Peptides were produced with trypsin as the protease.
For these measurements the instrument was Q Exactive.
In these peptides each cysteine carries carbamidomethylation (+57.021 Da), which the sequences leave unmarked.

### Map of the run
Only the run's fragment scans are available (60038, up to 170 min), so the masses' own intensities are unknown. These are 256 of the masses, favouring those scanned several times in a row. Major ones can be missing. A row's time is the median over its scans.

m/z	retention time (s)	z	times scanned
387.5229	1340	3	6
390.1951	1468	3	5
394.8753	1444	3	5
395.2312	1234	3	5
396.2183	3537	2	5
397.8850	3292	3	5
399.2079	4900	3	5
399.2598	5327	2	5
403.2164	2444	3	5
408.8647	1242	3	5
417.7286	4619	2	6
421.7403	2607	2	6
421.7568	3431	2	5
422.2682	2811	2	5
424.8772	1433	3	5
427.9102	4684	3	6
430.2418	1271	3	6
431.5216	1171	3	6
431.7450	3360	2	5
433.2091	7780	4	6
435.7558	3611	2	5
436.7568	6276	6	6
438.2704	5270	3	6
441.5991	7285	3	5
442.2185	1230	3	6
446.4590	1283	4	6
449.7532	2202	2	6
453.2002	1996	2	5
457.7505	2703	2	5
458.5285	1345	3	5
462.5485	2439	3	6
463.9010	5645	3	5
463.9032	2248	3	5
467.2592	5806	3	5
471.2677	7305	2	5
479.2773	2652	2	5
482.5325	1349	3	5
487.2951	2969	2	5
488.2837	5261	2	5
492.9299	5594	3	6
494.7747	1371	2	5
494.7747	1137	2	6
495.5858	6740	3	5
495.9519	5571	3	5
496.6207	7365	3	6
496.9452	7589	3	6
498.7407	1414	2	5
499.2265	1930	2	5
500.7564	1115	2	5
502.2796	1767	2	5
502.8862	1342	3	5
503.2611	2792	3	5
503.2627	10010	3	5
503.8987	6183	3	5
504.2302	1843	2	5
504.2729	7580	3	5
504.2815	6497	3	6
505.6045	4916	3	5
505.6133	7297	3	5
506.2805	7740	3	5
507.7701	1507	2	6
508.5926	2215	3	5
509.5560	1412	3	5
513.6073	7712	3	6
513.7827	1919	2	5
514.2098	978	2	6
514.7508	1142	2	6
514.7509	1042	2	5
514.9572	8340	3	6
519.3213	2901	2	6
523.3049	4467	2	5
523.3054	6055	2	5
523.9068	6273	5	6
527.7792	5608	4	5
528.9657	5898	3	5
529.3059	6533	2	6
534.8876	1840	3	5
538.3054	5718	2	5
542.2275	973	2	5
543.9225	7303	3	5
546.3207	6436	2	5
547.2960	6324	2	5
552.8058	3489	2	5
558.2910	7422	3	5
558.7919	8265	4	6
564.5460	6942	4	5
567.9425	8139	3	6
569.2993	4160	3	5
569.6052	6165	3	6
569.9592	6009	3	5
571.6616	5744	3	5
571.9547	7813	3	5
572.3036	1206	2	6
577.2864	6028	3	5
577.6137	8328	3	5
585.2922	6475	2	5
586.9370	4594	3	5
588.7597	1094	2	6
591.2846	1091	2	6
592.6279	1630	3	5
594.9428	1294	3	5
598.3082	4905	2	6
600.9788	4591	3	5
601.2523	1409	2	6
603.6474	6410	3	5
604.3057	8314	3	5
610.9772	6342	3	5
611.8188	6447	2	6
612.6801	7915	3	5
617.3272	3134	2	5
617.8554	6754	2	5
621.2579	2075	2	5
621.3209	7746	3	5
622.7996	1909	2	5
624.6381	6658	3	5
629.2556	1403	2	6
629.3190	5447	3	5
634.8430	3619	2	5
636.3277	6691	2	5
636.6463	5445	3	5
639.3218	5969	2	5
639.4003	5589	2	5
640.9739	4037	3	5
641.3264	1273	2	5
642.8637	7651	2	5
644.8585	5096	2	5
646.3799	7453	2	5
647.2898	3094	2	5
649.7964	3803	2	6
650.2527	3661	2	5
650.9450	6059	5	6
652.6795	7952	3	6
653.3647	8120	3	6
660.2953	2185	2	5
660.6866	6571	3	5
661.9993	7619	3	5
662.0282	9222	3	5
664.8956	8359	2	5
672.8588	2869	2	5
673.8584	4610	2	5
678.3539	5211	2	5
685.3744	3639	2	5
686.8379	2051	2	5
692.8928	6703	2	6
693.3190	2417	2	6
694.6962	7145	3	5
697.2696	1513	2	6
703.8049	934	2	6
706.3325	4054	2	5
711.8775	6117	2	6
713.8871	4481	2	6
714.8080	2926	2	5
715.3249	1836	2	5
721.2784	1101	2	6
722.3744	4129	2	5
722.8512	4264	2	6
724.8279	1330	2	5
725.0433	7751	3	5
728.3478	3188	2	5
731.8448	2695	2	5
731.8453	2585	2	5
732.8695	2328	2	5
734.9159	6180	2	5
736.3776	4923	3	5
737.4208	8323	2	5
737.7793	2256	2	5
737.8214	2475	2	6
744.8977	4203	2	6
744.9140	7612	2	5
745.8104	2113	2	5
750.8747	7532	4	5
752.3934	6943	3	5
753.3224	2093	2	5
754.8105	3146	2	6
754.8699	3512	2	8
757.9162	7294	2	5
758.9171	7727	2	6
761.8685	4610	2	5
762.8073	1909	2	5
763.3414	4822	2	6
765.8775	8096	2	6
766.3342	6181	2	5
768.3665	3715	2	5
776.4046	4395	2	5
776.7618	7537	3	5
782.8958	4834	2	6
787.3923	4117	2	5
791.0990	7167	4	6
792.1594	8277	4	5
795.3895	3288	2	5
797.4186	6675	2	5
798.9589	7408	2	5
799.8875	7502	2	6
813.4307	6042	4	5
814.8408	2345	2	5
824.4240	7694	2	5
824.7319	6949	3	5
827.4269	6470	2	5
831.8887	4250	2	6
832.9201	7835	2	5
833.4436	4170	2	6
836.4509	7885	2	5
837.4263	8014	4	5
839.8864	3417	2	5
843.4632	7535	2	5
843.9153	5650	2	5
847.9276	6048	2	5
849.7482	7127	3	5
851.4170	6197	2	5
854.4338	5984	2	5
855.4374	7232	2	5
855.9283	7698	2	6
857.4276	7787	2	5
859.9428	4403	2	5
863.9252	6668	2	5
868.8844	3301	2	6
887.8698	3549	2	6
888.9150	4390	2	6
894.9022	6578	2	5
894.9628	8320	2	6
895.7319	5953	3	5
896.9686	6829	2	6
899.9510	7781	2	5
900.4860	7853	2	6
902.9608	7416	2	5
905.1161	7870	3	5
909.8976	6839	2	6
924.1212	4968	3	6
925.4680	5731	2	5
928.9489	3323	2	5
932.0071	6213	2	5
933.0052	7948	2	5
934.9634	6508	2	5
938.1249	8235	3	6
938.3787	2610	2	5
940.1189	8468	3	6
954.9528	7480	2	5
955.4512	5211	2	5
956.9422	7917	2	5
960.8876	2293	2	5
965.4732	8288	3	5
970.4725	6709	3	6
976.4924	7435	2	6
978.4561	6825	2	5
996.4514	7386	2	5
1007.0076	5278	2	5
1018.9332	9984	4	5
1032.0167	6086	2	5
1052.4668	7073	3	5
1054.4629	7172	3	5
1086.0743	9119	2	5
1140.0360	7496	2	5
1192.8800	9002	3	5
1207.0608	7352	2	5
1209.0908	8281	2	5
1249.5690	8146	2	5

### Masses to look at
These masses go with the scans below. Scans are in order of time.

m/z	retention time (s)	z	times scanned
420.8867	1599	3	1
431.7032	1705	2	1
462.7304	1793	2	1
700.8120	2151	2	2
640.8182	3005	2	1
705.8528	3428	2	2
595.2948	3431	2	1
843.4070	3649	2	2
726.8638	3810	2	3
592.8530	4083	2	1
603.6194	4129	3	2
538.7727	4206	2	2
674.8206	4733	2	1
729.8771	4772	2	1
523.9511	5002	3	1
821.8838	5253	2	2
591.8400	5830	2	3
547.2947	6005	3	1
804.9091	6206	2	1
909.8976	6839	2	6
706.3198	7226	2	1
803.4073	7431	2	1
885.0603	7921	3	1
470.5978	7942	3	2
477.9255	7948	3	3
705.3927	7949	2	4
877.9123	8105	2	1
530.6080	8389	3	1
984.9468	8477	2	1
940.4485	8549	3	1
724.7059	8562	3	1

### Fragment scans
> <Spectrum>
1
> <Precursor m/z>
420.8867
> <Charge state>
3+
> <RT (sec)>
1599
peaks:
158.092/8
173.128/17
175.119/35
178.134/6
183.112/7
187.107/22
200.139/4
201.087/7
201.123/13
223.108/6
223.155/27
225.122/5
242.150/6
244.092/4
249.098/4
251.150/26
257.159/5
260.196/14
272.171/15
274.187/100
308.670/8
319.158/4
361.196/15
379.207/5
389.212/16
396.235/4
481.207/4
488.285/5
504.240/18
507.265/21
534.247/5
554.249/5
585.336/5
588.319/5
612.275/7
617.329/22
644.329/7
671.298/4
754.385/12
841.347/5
Peak identities:
y1 +R	175.119
y2 +V	274.187
y3 +D	389.212
y4 +D	504.240
y5 +L	617.329
y6 +H	754.385
b2 +HI	251.150
b3 +Q	379.207
b4 +Q	507.265
b5 +H	644.329
y1-NH3	158.092
y2-NH3	257.159
b3-H2O	361.196
a2	223.155
internal IQ	242.150
What it could be:
1. HIQQHLDDVR | secure

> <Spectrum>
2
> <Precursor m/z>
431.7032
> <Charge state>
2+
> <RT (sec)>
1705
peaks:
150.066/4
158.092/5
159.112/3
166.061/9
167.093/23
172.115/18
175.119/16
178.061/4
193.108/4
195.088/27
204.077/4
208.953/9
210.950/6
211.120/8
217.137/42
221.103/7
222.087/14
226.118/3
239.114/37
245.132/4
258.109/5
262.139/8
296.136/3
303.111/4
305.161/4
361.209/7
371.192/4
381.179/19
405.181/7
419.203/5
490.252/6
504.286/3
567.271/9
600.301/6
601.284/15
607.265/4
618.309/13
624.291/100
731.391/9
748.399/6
Peak identities:
y1 +R	175.119
y4 +MNF	567.271
y5 +G	624.291
y6^2+ +H	381.179
b2 +TH	239.114
b3 +G	296.136
y1-NH3	158.092
y2-NH3	305.161
y3-NH3	419.203
y5-NH3	607.265
b2-H2O	221.103
a2	211.120
internal HG-CO	167.093
internal HG	195.088
internal GMN	303.111
What it could be:
1. THGMNFR | secure

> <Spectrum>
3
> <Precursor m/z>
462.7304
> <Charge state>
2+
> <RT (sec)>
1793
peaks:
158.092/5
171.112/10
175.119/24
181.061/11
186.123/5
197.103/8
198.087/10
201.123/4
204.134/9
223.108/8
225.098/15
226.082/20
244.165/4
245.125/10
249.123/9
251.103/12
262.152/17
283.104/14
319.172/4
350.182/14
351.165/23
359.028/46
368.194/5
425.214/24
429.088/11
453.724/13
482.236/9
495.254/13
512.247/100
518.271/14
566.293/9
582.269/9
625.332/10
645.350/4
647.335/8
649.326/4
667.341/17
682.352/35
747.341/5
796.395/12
Peak identities:
y1 +R	175.119
y2 +S	262.152
y3 +Y	425.214
y4 +S	512.247
y5 +L	625.332
y6 +G	682.352
y7 +N	796.395
y1-NH3	158.092
y2-NH3	245.125
b2-H2O	225.098
b2-NH3	226.082
b3-NH3	283.104
b5-H2O	482.236
parent-H2O^2+	453.724
internal GL	171.112
internal LS	201.123
internal SY-CO	223.108
internal SY	251.103
What it could be:
1. QNGLSYSR | secure

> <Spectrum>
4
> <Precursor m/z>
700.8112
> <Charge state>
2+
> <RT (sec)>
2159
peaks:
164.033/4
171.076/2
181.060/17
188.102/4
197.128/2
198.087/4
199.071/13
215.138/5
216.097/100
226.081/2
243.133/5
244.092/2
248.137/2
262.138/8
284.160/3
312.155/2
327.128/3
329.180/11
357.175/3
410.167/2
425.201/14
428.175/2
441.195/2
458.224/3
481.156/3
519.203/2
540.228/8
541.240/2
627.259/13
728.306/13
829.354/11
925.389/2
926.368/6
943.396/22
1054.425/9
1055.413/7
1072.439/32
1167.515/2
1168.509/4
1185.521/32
Peak identities:
y2 +DK	262.138
y3 +Y	425.201
y4 +D	540.228
y5 +S	627.259
y6 +T	728.306
y7 +T	829.354
y8 +N	943.396
y9 +E	1072.439
y10 +I	1185.521
b2 +SQ	216.097
b3 +I	329.180
b4 +E	458.224
y8-H2O	925.389
y8-NH3	926.368
y9-H2O	1054.425
y9-NH3	1055.413
y10-H2O	1167.515
b2-H2O	198.087
b2-NH3	199.071
b3-NH3	312.155
b4-NH3	441.195
a2	188.102
internal IE-CO	215.138
internal EN-H2O	226.081
internal IE	243.133
internal EN	244.092
internal IEN	357.175
internal SDYD	481.156
What it could be:
1. SQIENTTSDYDK | secure

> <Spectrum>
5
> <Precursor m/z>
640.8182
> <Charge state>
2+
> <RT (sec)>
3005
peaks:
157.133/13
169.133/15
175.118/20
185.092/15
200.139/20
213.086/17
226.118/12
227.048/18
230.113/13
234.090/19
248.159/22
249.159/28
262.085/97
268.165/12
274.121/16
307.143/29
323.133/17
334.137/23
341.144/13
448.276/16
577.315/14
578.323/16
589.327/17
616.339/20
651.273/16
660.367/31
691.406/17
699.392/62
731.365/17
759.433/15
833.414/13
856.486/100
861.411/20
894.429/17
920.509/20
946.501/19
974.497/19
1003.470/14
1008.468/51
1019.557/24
Peak identities:
y5	589.327
y6 +A	660.367
y7 +V	759.433
y8 +P	856.486
y9 +Y	1019.557
b2 +TC	262.085
a2	234.090
internal PVA	268.165
What it could be:
1. TCYPVASQNLK | secure

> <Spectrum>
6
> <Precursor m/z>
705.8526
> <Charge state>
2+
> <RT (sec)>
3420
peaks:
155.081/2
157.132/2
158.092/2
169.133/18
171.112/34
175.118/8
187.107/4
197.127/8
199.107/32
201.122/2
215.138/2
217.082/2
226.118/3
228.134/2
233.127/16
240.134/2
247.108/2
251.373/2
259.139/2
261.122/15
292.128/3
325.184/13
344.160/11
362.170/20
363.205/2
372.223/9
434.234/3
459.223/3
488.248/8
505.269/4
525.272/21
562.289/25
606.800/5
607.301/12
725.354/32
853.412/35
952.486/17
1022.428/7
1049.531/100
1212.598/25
Peak identities:
y1 +R	175.118
y4 +AST	434.234
y5 +A	505.269
y6 +G	562.289
y7 +Y	725.354
y8 +Q	853.412
y9 +V	952.486
y10 +P	1049.531
y10^2+	525.272
y11 +Y	1212.598
y11^2+	606.800
b2 +TP	199.107
b3 +Y	362.170
b4 +P	459.223
y1-NH3	158.092
y2-NH3	259.139
y5-NH3	488.248
b3-H2O	344.160
a2	171.112
internal PV-CO	169.133
internal PV	197.127
internal VQ	228.134
internal PY-CO	233.127
internal PY	261.122
internal QY	292.128
internal PVQ	325.184
What it could be:
1. TPYPVQYGAASTR | secure

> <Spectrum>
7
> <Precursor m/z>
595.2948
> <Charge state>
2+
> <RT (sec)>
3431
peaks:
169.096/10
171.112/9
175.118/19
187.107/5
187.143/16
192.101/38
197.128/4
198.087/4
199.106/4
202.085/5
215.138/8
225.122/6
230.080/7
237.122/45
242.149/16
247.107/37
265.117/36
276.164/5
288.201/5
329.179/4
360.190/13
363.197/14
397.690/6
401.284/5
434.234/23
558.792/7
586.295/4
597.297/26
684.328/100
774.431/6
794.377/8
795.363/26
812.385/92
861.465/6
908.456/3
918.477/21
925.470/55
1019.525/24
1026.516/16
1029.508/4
Peak identities:
y1 +R	175.118
y2 +T	276.164
y3 +S	363.197
y4 +A	434.234
y5 +Y	597.297
y6 +S	684.328
y7 +Q	812.385
y8 +I	925.470
y9 +T	1026.516
b2 +YT	265.117
y7-H2O	794.377
y7-NH3	795.363
y7-H2O^2+	397.690
b2-H2O	247.107
b3-H2O	360.190
a2	237.122
internal TI-CO	187.143
internal TI-H2O	197.128
internal TI	215.138
internal IQ	242.149
internal IQS	329.179
What it could be:
1. YTIQSYASTR | secure

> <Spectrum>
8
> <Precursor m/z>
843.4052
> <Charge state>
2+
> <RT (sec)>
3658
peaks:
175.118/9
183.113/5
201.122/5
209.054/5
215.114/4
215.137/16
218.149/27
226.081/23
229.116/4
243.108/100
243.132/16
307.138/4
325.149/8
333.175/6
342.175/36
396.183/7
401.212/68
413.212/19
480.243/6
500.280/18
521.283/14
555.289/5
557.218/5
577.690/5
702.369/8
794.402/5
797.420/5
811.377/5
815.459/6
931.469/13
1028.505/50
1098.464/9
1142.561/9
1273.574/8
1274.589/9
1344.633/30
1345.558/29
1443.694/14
Peak identities:
y2 +AK	218.149
y3 +D	333.175
y4 +F	480.243
y7 +NTV	794.402
y8 +H	931.469
y9 +P	1028.505
y10 +N	1142.561
y12 +AM	1344.633
y13 +V	1443.694
b2 +NQ	243.108
b3 +V	342.175
b4 +A	413.212
y2-NH3	201.122
b2-NH3	226.081
b3-NH3	325.149
b4-NH3	396.183
a2	215.114
What it could be:
1. NQVAMNPHNTVFDAK | secure

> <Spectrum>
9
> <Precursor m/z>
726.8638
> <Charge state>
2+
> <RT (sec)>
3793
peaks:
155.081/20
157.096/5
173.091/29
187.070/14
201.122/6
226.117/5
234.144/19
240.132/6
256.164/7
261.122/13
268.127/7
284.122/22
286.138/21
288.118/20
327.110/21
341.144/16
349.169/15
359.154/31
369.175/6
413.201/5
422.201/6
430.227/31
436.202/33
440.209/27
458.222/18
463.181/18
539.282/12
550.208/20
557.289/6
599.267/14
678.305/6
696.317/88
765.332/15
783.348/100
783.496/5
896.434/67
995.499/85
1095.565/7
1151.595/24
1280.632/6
Peak identities:
y2 +SK	234.144
y3 +D	349.169
y4 +S	436.202
y5 +Y	599.267
y6 +P	696.317
y7 +S	783.348
y8 +I	896.434
y9 +V	995.499
y11 +GV	1151.595
y12 +E	1280.632
b2 +AT	173.091
b4 +EG	359.154
b5 +V	458.222
b6 +V	557.289
y6-H2O	678.305
y7-H2O	765.332
b2-H2O	155.081
b3-H2O	284.122
b4-H2O	341.144
b5-H2O	440.209
b6-H2O	539.282
a5	430.227
internal GV	157.096
internal EG	187.070
internal IS	201.122
internal GVV	256.164
internal PY	261.122
internal EGV-H2O	268.127
internal EGV	286.138
internal TEG	288.118
internal PYSD	463.181
internal PYSDS	550.208
What it could be:
1. ATEGVVISPYSDSK | secure

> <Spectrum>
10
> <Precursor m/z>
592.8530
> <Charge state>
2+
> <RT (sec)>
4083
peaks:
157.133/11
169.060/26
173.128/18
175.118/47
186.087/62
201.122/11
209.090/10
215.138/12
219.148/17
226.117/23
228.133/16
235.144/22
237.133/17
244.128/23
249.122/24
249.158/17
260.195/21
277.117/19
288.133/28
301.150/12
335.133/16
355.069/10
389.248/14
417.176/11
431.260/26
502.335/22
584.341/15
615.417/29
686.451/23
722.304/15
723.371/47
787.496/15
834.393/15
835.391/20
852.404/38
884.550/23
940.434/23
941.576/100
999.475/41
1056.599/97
Peak identities:
y1 +R	175.118
y3 +LT	389.248
y4 +I	502.335
y5 +L	615.417
y6 +A	686.451
y7 +T	787.496
y8 +P	884.550
y9 +G	941.576
y10 +D	1056.599
b2 +KD	244.128
b3 +G	301.150
b2-H2O	226.117
parent-NH3^2+	584.341
internal LT	215.138
What it could be:
1. KDGPTALILTR | secure

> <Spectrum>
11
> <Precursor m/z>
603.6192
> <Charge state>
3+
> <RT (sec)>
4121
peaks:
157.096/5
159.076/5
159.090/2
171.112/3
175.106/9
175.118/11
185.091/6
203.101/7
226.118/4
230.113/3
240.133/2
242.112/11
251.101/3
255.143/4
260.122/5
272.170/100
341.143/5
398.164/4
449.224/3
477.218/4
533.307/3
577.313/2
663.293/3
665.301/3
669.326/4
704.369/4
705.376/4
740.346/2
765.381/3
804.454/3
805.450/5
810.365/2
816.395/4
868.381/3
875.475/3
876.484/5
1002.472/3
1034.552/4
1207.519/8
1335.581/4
Peak identities:
y1 +R	175.118
y2 +P	272.170
y7	669.326
y8 +F	816.395
y9 +W	1002.472
b2 +TT	203.101
b3 +G	260.122
y2-NH3	255.143
b2-H2O	185.091
b3-H2O	242.112
a2	175.106
internal TG	159.076
internal PQ	226.118
internal TGA	230.113
internal PAGD	341.143
internal PQNH	477.218
internal PQNHW	663.293
internal PQNHWF	810.365
immonium W	159.090
What it could be:
1. TTGAPQNHWFGPAGDPR | probable

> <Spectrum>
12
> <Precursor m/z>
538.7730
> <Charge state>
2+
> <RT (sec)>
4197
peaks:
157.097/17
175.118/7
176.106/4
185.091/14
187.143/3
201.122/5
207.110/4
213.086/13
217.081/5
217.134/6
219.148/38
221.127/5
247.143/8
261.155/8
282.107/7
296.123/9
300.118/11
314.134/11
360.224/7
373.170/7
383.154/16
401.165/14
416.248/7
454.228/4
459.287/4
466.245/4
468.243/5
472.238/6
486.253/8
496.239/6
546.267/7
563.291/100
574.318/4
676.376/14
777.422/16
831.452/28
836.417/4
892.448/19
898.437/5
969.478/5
Peak identities:
y1 +R	175.118
y5	563.291
y6 +L	676.376
y7 +T	777.422
y8 +D	892.448
b2 +SP	185.091
b3 +D	300.118
b4 +T	401.165
y5-NH3	546.267
y9-H2O^2+	486.253
b3-H2O	282.107
b4-H2O	383.154
b5-H2O	496.239
a2	157.097
a4	373.170
internal PD	213.086
internal DT	217.081
internal PDT-H2O	296.123
internal PDT	314.134
What it could be:
1. SPDTLPFSGR | secure

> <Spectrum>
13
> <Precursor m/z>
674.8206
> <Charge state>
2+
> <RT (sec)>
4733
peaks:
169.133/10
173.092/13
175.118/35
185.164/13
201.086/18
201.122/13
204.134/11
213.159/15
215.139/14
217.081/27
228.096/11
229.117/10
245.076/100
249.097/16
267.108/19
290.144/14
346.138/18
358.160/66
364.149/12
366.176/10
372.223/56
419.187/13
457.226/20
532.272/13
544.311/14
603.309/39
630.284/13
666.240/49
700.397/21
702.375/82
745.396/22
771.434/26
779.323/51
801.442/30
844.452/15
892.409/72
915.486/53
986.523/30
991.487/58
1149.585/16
Peak identities:
y1 +R	175.118
y5	666.240
y6 +I	779.323
y7 +L	892.409
y8 +V	991.487
b2 +DE	245.076
b3 +I	358.160
b4 +V	457.226
a2	217.081
internal IV-CO	185.164
internal IV	213.159
What it could be:
1. DEIVLINCCGR | secure

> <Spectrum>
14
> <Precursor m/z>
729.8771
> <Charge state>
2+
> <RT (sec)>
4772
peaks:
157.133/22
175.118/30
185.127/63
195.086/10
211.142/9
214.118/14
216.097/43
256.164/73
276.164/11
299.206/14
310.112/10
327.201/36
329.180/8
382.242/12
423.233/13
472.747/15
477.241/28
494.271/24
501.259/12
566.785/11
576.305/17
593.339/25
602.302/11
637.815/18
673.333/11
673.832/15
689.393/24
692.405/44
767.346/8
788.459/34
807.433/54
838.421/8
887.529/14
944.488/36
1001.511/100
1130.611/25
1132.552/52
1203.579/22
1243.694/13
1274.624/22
Peak identities:
y1 +R	175.118
y2 +T	276.164
y5 +GGS	477.241
y6 +V	576.305
y7 +L	689.393
y8 +V	788.459
y9 +V	887.529
What it could be:
1. SMVHDVVLVGGSTR selected as M+2 | probable

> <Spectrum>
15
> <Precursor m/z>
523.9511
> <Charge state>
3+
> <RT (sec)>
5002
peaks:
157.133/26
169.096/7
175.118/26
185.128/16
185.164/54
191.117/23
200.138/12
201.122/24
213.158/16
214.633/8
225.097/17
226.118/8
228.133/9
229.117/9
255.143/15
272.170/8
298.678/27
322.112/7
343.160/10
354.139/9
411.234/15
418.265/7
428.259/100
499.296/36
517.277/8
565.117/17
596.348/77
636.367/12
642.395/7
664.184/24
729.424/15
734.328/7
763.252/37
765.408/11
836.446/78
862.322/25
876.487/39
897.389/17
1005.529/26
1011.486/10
Peak identities:
y1 +R	175.118
y4 +PGV	428.259
y4^2+	214.633
y6 +TI	642.395
y7 +S	729.424
y8 +F	876.487
y9 +E	1005.529
b2 +IA	185.128
y4-NH3	411.234
b10-H2O	1011.486
a2	157.133
internal AGV	228.133
internal SHE	354.139
What it could be:
1. IAGVSHEFSTIPGVR | secure

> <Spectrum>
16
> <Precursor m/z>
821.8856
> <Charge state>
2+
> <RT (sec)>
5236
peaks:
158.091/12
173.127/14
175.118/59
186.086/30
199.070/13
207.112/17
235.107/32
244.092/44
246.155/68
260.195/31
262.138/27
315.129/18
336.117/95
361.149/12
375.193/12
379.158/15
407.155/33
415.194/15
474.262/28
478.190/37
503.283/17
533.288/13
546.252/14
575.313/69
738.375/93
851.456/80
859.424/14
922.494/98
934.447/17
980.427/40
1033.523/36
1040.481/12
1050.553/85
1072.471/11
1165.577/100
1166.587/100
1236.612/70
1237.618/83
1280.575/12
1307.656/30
Peak identities:
y1 +R	175.118
y2 +A	246.155
y3 +E	375.193
y4 +V	474.262
y5 +T	575.313
y6 +Y	738.375
y7 +L	851.456
y8 +A	922.494
y9 +Q	1050.553
y10 +D	1165.577
y11 +A	1236.612
y12 +A	1307.656
b3 +GDY	336.117
b4 +A	407.155
b5 +A	478.190
y1-NH3	158.091
y9-NH3	1033.523
a4	379.158
internal YA-CO	207.112
internal YA	235.107
internal DQ	244.092
internal ADQ	315.129
y10 13C	1166.587
y11 13C	1237.618
What it could be:
1. GDYAADQALYTVEAR | secure

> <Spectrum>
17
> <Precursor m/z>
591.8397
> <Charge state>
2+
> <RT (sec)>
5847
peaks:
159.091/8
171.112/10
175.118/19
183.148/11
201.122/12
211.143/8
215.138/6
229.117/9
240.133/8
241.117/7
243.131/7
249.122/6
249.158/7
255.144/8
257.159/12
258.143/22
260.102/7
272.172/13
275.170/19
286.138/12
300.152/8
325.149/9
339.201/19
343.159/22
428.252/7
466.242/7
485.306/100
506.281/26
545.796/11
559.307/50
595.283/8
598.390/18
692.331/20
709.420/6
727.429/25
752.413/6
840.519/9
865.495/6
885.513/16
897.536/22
Peak identities:
y2 +QK	275.170
y4 +PI	485.306
y5 +I	598.390
y6 +E	727.429
y7 +I	840.519
y8 +G	897.536
b3 +GDL	286.138
b4 +G	343.159
y2-H2O	257.159
y6-H2O	709.420
b4-H2O	325.149
a3	258.143
internal LG	171.112
internal IP-CO	183.148
internal DL-CO	201.122
internal IP	211.143
internal IE-CO	215.138
internal DL	229.117
internal IE	243.131
internal GIE	300.152
internal PIQ	339.201
What it could be:
1. GDLGIEIPIQK | secure

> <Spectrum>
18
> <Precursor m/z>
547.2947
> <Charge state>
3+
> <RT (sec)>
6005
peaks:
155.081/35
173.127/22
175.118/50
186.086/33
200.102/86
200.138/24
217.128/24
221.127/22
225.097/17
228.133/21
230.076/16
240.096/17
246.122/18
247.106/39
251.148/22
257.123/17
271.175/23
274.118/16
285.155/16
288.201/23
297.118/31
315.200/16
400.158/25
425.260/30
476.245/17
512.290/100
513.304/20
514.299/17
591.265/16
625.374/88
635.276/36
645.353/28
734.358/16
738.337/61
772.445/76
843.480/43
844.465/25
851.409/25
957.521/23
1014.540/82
Peak identities:
y1 +R	175.118
y2 +I	288.201
y3 +H	425.260
y4 +S	512.290
y5 +L	625.374
y6 +F	772.445
y7 +A	843.480
y8 +N	957.521
y9 +G	1014.540
b3 +GAA	200.102
y2-NH3	271.175
internal QG	186.086
internal SH	225.097
internal GLG	228.133
internal HI	251.148
internal AQG	257.123
internal LGN	285.155
What it could be:
1. GAAQGAGLGNAFLSHIR | secure

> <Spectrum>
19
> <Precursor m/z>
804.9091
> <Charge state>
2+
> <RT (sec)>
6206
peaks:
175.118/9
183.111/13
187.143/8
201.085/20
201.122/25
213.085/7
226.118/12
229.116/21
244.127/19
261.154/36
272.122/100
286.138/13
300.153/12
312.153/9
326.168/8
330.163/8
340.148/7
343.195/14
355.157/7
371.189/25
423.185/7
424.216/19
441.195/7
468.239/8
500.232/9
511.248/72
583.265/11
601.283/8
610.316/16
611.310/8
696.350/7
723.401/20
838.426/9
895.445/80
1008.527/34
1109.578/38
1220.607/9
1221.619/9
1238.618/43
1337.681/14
Peak identities:
y2 +NK	261.154
y3 +Y	424.216
y4 +S	511.248
y5 +V	610.316
y6 +L	723.401
y7 +D	838.426
y8 +G	895.445
y9 +L	1008.527
y10 +T	1109.578
y11 +E	1238.618
y12 +V	1337.681
b3 +AAE	272.122
b4 +V	371.189
b5 +E	500.232
b6 +T	601.283
y11-H2O	1220.607
b6-H2O	583.265
b7-H2O	696.350
a3	244.127
a4	343.195
internal AE	201.085
internal EV-CO	201.122
internal EV	229.116
internal LGD	286.138
internal AEV	300.153
internal VET-H2O	312.153
internal VET	330.163
y11-H2O 13C	1221.619
What it could be:
1. AAEVETLGDLVSYNK | secure

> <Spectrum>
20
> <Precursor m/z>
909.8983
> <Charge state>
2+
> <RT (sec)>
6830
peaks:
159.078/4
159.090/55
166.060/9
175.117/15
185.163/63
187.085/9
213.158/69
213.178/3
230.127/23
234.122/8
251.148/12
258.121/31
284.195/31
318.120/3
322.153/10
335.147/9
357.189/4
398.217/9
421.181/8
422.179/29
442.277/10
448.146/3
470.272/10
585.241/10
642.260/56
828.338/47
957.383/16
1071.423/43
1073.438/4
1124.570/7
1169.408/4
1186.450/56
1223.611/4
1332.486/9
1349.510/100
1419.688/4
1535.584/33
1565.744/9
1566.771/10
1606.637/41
Peak identities:
y1 +R	175.117
y2 +C	335.147
y3 +S	422.179
y4 +Y	585.241
y5 +G	642.260
y6 +W	828.338
y7 +E	957.383
y8 +N	1071.423
y9 +D	1186.450
y10 +Y	1349.510
y11 +W	1535.584
y12 +A	1606.637
b2 +LV	213.158
b3 +A	284.195
b4 +W	470.272
y2-NH3	318.120
y10-NH3	1332.486
a2	185.163
a4	442.277
internal AW-CO	230.127
internal AW	258.121
internal VAW	357.189
internal AWY	421.181
immonium W	159.090
What it could be:
1. LVAWYDNEWGYSCR | secure

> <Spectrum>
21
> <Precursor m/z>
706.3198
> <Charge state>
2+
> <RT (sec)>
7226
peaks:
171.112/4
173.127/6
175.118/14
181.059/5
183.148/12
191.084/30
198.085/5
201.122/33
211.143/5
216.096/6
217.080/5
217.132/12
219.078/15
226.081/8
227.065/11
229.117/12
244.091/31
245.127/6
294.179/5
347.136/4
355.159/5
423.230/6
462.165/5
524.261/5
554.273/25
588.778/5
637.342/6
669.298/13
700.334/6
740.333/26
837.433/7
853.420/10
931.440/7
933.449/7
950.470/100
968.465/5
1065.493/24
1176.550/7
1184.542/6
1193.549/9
Peak identities:
y1 +R	175.118
y3 +FT	423.230
y4 +M	554.273
y5 +D	669.298
y6 +A	740.333
y7 +I	853.420
y8 +P	950.470
y9 +D	1065.493
y10 +Q	1193.549
b2 +SM	219.078
b3 +Q	347.136
b4 +D	462.165
y8-NH3	933.449
a2	191.084
internal PI-CO	183.148
internal PI	211.143
internal QD-CO	216.096
internal QD	244.091
What it could be:
1. SMQDPIADMFTR | secure

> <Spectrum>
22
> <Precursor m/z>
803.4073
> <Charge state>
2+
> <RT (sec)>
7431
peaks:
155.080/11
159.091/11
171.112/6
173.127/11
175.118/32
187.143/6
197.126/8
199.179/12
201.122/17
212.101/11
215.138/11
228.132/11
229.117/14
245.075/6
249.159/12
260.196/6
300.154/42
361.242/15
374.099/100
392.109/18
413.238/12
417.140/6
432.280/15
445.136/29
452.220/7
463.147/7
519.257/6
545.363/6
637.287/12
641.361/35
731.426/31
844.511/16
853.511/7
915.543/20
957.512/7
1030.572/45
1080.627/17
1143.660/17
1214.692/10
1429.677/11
Peak identities:
y2 +IK	260.196
y3 +T	361.242
y4 +A	432.280
y5 +I	545.363
y7 +GE	731.426
y8 +L	844.511
y9 +A	915.543
y10 +D	1030.572
y11 +L	1143.660
y12 +A	1214.692
b2 +EN[Deamidated]	245.075
b3 +M[Oxidation]	392.109
b4 +A	463.147
b3-H2O	374.099
b4-H2O	445.136
internal LG	171.112
internal TI-CO	187.143
internal TI-H2O	197.126
internal LD-CO	201.122
internal TI	215.138
internal LD	229.117
internal ALD	300.154
internal LDAL	413.238
What it could be:
1. EN[Deamidated]M[Oxidation]ALDALGEIATIK | secure

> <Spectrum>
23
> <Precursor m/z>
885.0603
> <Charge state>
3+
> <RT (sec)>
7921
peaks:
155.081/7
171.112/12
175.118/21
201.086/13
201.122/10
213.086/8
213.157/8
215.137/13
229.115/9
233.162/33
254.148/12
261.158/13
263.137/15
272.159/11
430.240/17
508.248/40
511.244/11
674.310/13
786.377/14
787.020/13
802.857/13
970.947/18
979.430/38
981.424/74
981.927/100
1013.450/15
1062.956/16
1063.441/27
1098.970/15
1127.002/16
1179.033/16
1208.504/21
Peak identities:
y1 +R	175.118
y4 +GFE	508.248
y9	979.430
y14^2+	802.857
y17^2+ +PPY	981.424
y18^2+ +Y	1062.956
y20^2+ +GA	1127.002
b2 +LG	171.112
b3 +T	272.159
b3-H2O	254.148
b6-H2O	511.244
b7-H2O	674.310
internal EV-CO	201.122
internal EV	229.115
internal FL-CO	233.162
internal FL	261.158
y17^2+ 13C	981.927
What it could be:
1. LGTEGAYPPYNFLNDAGEVDGFER with a sodium ion in place of a proton (+21.982 Da) (unlocalised) | uncertain

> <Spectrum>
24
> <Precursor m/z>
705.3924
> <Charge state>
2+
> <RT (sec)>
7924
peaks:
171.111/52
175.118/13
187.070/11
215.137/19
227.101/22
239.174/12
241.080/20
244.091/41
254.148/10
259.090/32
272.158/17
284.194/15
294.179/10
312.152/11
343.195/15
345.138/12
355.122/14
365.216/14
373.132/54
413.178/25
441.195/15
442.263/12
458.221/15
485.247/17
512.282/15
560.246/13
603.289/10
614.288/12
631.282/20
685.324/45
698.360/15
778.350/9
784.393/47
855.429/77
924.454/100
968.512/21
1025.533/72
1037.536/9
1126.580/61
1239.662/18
Peak identities:
y1 +R	175.118
y3 +YF	485.247
y4 +E	614.288
y5 +A	685.324
y6 +V	784.393
y7 +A	855.429
y8 +L	968.512
y9 +G	1025.533
y10 +T	1126.580
y11 +L	1239.662
b2 +VA	171.111
b3 +L	284.194
b5 +TG	442.263
internal LT	215.137
internal LTG-H2O	254.148
internal LTG	272.158
internal ALTG	343.195
What it could be:
1. VALTGLAVAEYFR | secure

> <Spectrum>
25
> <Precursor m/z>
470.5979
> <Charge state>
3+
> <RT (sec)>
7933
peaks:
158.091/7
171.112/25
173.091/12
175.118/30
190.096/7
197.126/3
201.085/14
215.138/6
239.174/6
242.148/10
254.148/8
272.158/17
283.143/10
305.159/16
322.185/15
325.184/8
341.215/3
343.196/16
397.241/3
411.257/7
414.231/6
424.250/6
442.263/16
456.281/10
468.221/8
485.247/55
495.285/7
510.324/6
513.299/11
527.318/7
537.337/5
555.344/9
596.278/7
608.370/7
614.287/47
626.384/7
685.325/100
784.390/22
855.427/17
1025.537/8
The same neutral mass as scan 24, at another charge and at about the same time. The peaks in common include that scan's b5, y1, y3, y4, y5, y6, y7 and y9.
Peak identities:
y1 +R	175.118
y2 +F	322.185
y3 +Y	485.247
y4 +E	614.287
y5 +A	685.325
y6 +V	784.390
y7 +A	855.427
y9 +GL	1025.537
b2 +VA	171.112
b5 +LTG	442.263
b6 +L	555.344
b7 +A	626.384
y1-NH3	158.091
y2-NH3	305.159
y3-NH3	468.221
y4-H2O	596.278
b5-H2O	424.250
b6-H2O	537.337
b7-H2O	608.370
internal AE-CO	173.091
internal LT-H2O	197.126
internal AE	201.085
internal LT	215.138
internal GLA	242.148
internal LTG-H2O	254.148
internal LTG	272.158
internal GLAV	341.215
internal ALTG	343.196
What it could be:
1. VALTGLAVAEYFR | secure

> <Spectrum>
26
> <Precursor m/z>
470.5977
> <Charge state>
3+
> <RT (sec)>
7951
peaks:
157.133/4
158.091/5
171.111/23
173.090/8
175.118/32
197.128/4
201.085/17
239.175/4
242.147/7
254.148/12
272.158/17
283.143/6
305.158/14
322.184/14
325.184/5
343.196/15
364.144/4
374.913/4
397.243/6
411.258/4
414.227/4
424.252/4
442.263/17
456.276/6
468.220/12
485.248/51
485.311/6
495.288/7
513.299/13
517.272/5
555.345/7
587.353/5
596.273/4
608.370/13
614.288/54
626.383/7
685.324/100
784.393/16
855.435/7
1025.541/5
Same precursor as scan 25 and at about the same time. Recurring here: scan 25's y1, y2, y3, y4, y5, y6, y7 and y9.
Peak identities:
y1 +R	175.118
y2 +F	322.184
y3 +Y	485.248
y4 +E	614.288
y5 +A	685.324
y6 +V	784.393
y7 +A	855.435
y9 +GL	1025.541
b2 +VA	171.111
b5 +LTG	442.263
b6 +L	555.345
b7 +A	626.383
y1-NH3	158.091
y2-NH3	305.158
y3-NH3	468.220
y4-H2O	596.273
b5-H2O	424.252
b7-H2O	608.370
internal AE-CO	173.090
internal AE	201.085
internal GLA	242.147
internal LTG-H2O	254.148
internal LTG	272.158
internal ALTG	343.196
What it could be:
1. VALTGLAVAEYFR | secure

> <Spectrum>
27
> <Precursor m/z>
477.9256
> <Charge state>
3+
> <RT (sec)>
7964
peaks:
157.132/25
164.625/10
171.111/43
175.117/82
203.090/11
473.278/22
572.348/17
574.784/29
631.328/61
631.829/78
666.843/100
Peak identities:
y1 +R	175.117
y10^2+	574.784
y11^2+ +L	631.328
y12^2+ +A	666.843
b2 +VA	171.111
y11^2+ 13C	631.829
What it could be:
1. VALTGLAVAEYFR and a sodium ion in place of a proton (+21.982 Da), position not fixed by the fragments | uncertain

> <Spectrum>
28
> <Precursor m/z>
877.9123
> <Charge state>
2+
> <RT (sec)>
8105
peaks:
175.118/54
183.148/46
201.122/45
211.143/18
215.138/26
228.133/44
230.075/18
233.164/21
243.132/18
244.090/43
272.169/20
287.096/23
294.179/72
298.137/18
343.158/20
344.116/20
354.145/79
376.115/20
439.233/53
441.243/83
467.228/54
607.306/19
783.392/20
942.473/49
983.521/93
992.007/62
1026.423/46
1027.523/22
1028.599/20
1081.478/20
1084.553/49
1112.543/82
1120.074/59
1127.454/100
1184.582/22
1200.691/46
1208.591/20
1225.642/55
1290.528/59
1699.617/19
Peak identities: nothing assigned
What it could be: unassigned

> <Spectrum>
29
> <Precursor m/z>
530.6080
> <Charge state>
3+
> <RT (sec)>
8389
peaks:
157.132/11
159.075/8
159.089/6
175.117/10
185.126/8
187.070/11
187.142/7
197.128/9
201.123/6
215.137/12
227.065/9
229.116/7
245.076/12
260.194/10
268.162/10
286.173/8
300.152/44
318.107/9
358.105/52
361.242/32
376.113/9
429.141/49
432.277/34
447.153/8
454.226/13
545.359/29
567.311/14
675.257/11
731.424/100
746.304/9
Compared with scan 22, the neutral mass is about 16.00 Da lighter. The peaks in common include scan 22's b2, y2, y3, y4, y5 and y7. Shifted by that mass: scan 22's b3 to 376.113, b4 to 447.153.
Peak identities:
y2 +IK	260.194
y3 +T	361.242
y4 +A	432.277
y5 +I	545.359
y7 +GE	731.424
b2 +EN[Deamidated]	245.076
b3 +M	376.113
b4 +A	447.153
b6 +LD	675.257
b7 +A	746.304
b2-H2O	227.065
b3-H2O	358.105
b4-H2O	429.141
internal AL-CO	157.132
internal DA-CO	159.075
internal AL	185.126
internal DA	187.070
internal TI-CO	187.142
internal TI-H2O	197.128
internal LD-CO	201.123
internal TI	215.137
internal LD	229.116
internal IAT-H2O	268.162
internal IAT	286.173
internal ALD	300.152
internal N[Deamidated]MA	318.107
What it could be:
1. EN[Deamidated]MALDALGEIATIK | probable

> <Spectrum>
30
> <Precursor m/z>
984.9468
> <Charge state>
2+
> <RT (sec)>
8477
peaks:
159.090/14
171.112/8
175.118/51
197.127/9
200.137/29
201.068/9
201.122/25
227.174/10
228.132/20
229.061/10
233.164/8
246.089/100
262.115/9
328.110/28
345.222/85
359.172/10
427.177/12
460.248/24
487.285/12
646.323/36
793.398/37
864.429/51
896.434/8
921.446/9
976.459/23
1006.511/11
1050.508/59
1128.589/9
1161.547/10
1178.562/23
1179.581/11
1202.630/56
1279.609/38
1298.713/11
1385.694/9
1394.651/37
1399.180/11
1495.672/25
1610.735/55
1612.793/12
Peak identities:
y1 +R	175.118
y4 +D[Methyl]GV	460.248
y5 +W	646.323
y6 +F	793.398
y7 +A	864.429
y8 +W	1050.508
y9 +Q	1178.562
y10 +T	1279.609
y11 +D	1394.651
y12 +T	1495.672
b2 +MN	246.089
b3 +I	359.172
y9-NH3	1161.547
b2-NH3	229.061
internal NI-CO	200.137
internal NI	228.132
immonium W	159.090
What it could be:
1. MNIDTDTQWAFWD[Methyl]GVR | favoured

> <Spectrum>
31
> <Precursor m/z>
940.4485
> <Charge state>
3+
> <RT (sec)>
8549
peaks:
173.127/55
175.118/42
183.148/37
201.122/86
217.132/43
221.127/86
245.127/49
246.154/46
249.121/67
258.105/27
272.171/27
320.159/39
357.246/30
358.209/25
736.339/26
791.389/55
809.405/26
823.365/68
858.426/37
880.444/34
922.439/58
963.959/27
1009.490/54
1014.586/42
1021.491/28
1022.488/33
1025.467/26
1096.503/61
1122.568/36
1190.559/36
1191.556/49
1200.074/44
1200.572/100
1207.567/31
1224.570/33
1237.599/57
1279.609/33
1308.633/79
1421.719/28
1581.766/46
Peak identities:
y1 +R	175.118
y2 +P	272.171
y8	858.426
y18^2+	963.959
y22^2+	1200.074
b2 +TF	249.121
b3 +A	320.159
b10	1021.491
y22-NH3^2+	1191.556
a2	221.127
internal EAG	258.105
internal PIF	358.209
b10 13C	1022.488
y22^2+ 13C	1200.572
What it could be:
1. TFATPIFDGATLDQINAYTDEAGIPR and a sodium ion in place of a proton (+21.982 Da), position not fixed by the fragments | uncertain

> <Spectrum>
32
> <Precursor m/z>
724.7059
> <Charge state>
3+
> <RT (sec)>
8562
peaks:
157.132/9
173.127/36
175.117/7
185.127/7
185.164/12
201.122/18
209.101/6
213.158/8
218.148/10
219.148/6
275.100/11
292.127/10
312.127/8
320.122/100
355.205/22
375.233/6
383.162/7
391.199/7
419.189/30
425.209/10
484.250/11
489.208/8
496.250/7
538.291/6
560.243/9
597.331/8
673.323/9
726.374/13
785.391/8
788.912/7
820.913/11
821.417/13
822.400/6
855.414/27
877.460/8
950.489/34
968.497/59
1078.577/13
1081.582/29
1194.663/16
Peak identities:
y2 +AK	218.148
y3 +H	355.205
y4 +E	484.250
y5 +L	597.331
y6 +E	726.374
y7 +E	855.414
y8 +L	968.497
y9 +I	1081.582
y10 +I	1194.663
y15^2+	785.391
y16^2+ +A	820.913
y17^2+ +I	877.460
b3 +DGF	320.122
b4 +V	419.189
y2-NH3	201.122
y8-H2O	950.489
y16-CH4SO^2+	788.912
a3	292.127
internal IA-CO	157.132
internal IA	185.127
internal VI-CO	185.164
internal HA	209.101
internal VI	213.158
y16^2+ 13C	821.417
What it could be:
1. DGFVIAGGGGM[Oxidation]IILEELEHAK | secure

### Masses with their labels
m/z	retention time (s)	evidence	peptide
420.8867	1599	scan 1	HIQQHLDDVR
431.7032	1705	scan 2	THGMNFR
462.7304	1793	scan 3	QNGLSYSR
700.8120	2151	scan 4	SQIENTTSDYDK
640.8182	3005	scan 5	TCYPVASQNLK
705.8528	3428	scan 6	TPYPVQYGAASTR
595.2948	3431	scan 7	YTIQSYASTR
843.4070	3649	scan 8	NQVAMNPHNTVFDAK
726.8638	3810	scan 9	ATEGVVISPYSDSK
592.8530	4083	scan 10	KDGPTALILTR
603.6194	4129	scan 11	TTGAPQNHWFGPAGDPR
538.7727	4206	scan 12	SPDTLPFSGR
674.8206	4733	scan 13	DEIVLINCCGR
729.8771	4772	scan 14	SMVHDVVLVGGSTR selected as M+2
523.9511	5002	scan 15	IAGVSHEFSTIPGVR
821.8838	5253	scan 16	GDYAADQALYTVEAR
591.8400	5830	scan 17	GDLGIEIPIQK
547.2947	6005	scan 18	GAAQGAGLGNAFLSHIR
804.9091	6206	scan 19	AAEVETLGDLVSYNK
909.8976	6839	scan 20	LVAWYDNEWGYSCR
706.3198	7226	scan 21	SMQDPIADMFTR
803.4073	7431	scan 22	EN[Deamidated]M[Oxidation]ALDALGEIATIK
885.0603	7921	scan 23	LGTEGAYPPYNFLNDAGEVDGFER and a sodium ion in place of a proton (+21.982 Da), position not fixed by the fragments (only a guess)
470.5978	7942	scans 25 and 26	VALTGLAVAEYFR
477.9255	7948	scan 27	VALTGLAVAEYFR + a sodium ion in place of a proton (+21.982 Da) (site open) (only a guess)
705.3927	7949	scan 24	VALTGLAVAEYFR
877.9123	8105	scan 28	unlabelled
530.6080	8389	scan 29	EN[Deamidated]MALDALGEIATIK
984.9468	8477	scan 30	MNIDTDTQWAFWD[Methyl]GVR (uncertain)
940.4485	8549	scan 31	TFATPIFDGATLDQINAYTDEAGIPR with a sodium ion in place of a proton (+21.982 Da) (unlocalised) (only a guess)
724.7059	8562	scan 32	DGFVIAGGGGM[Oxidation]IILEELEHAK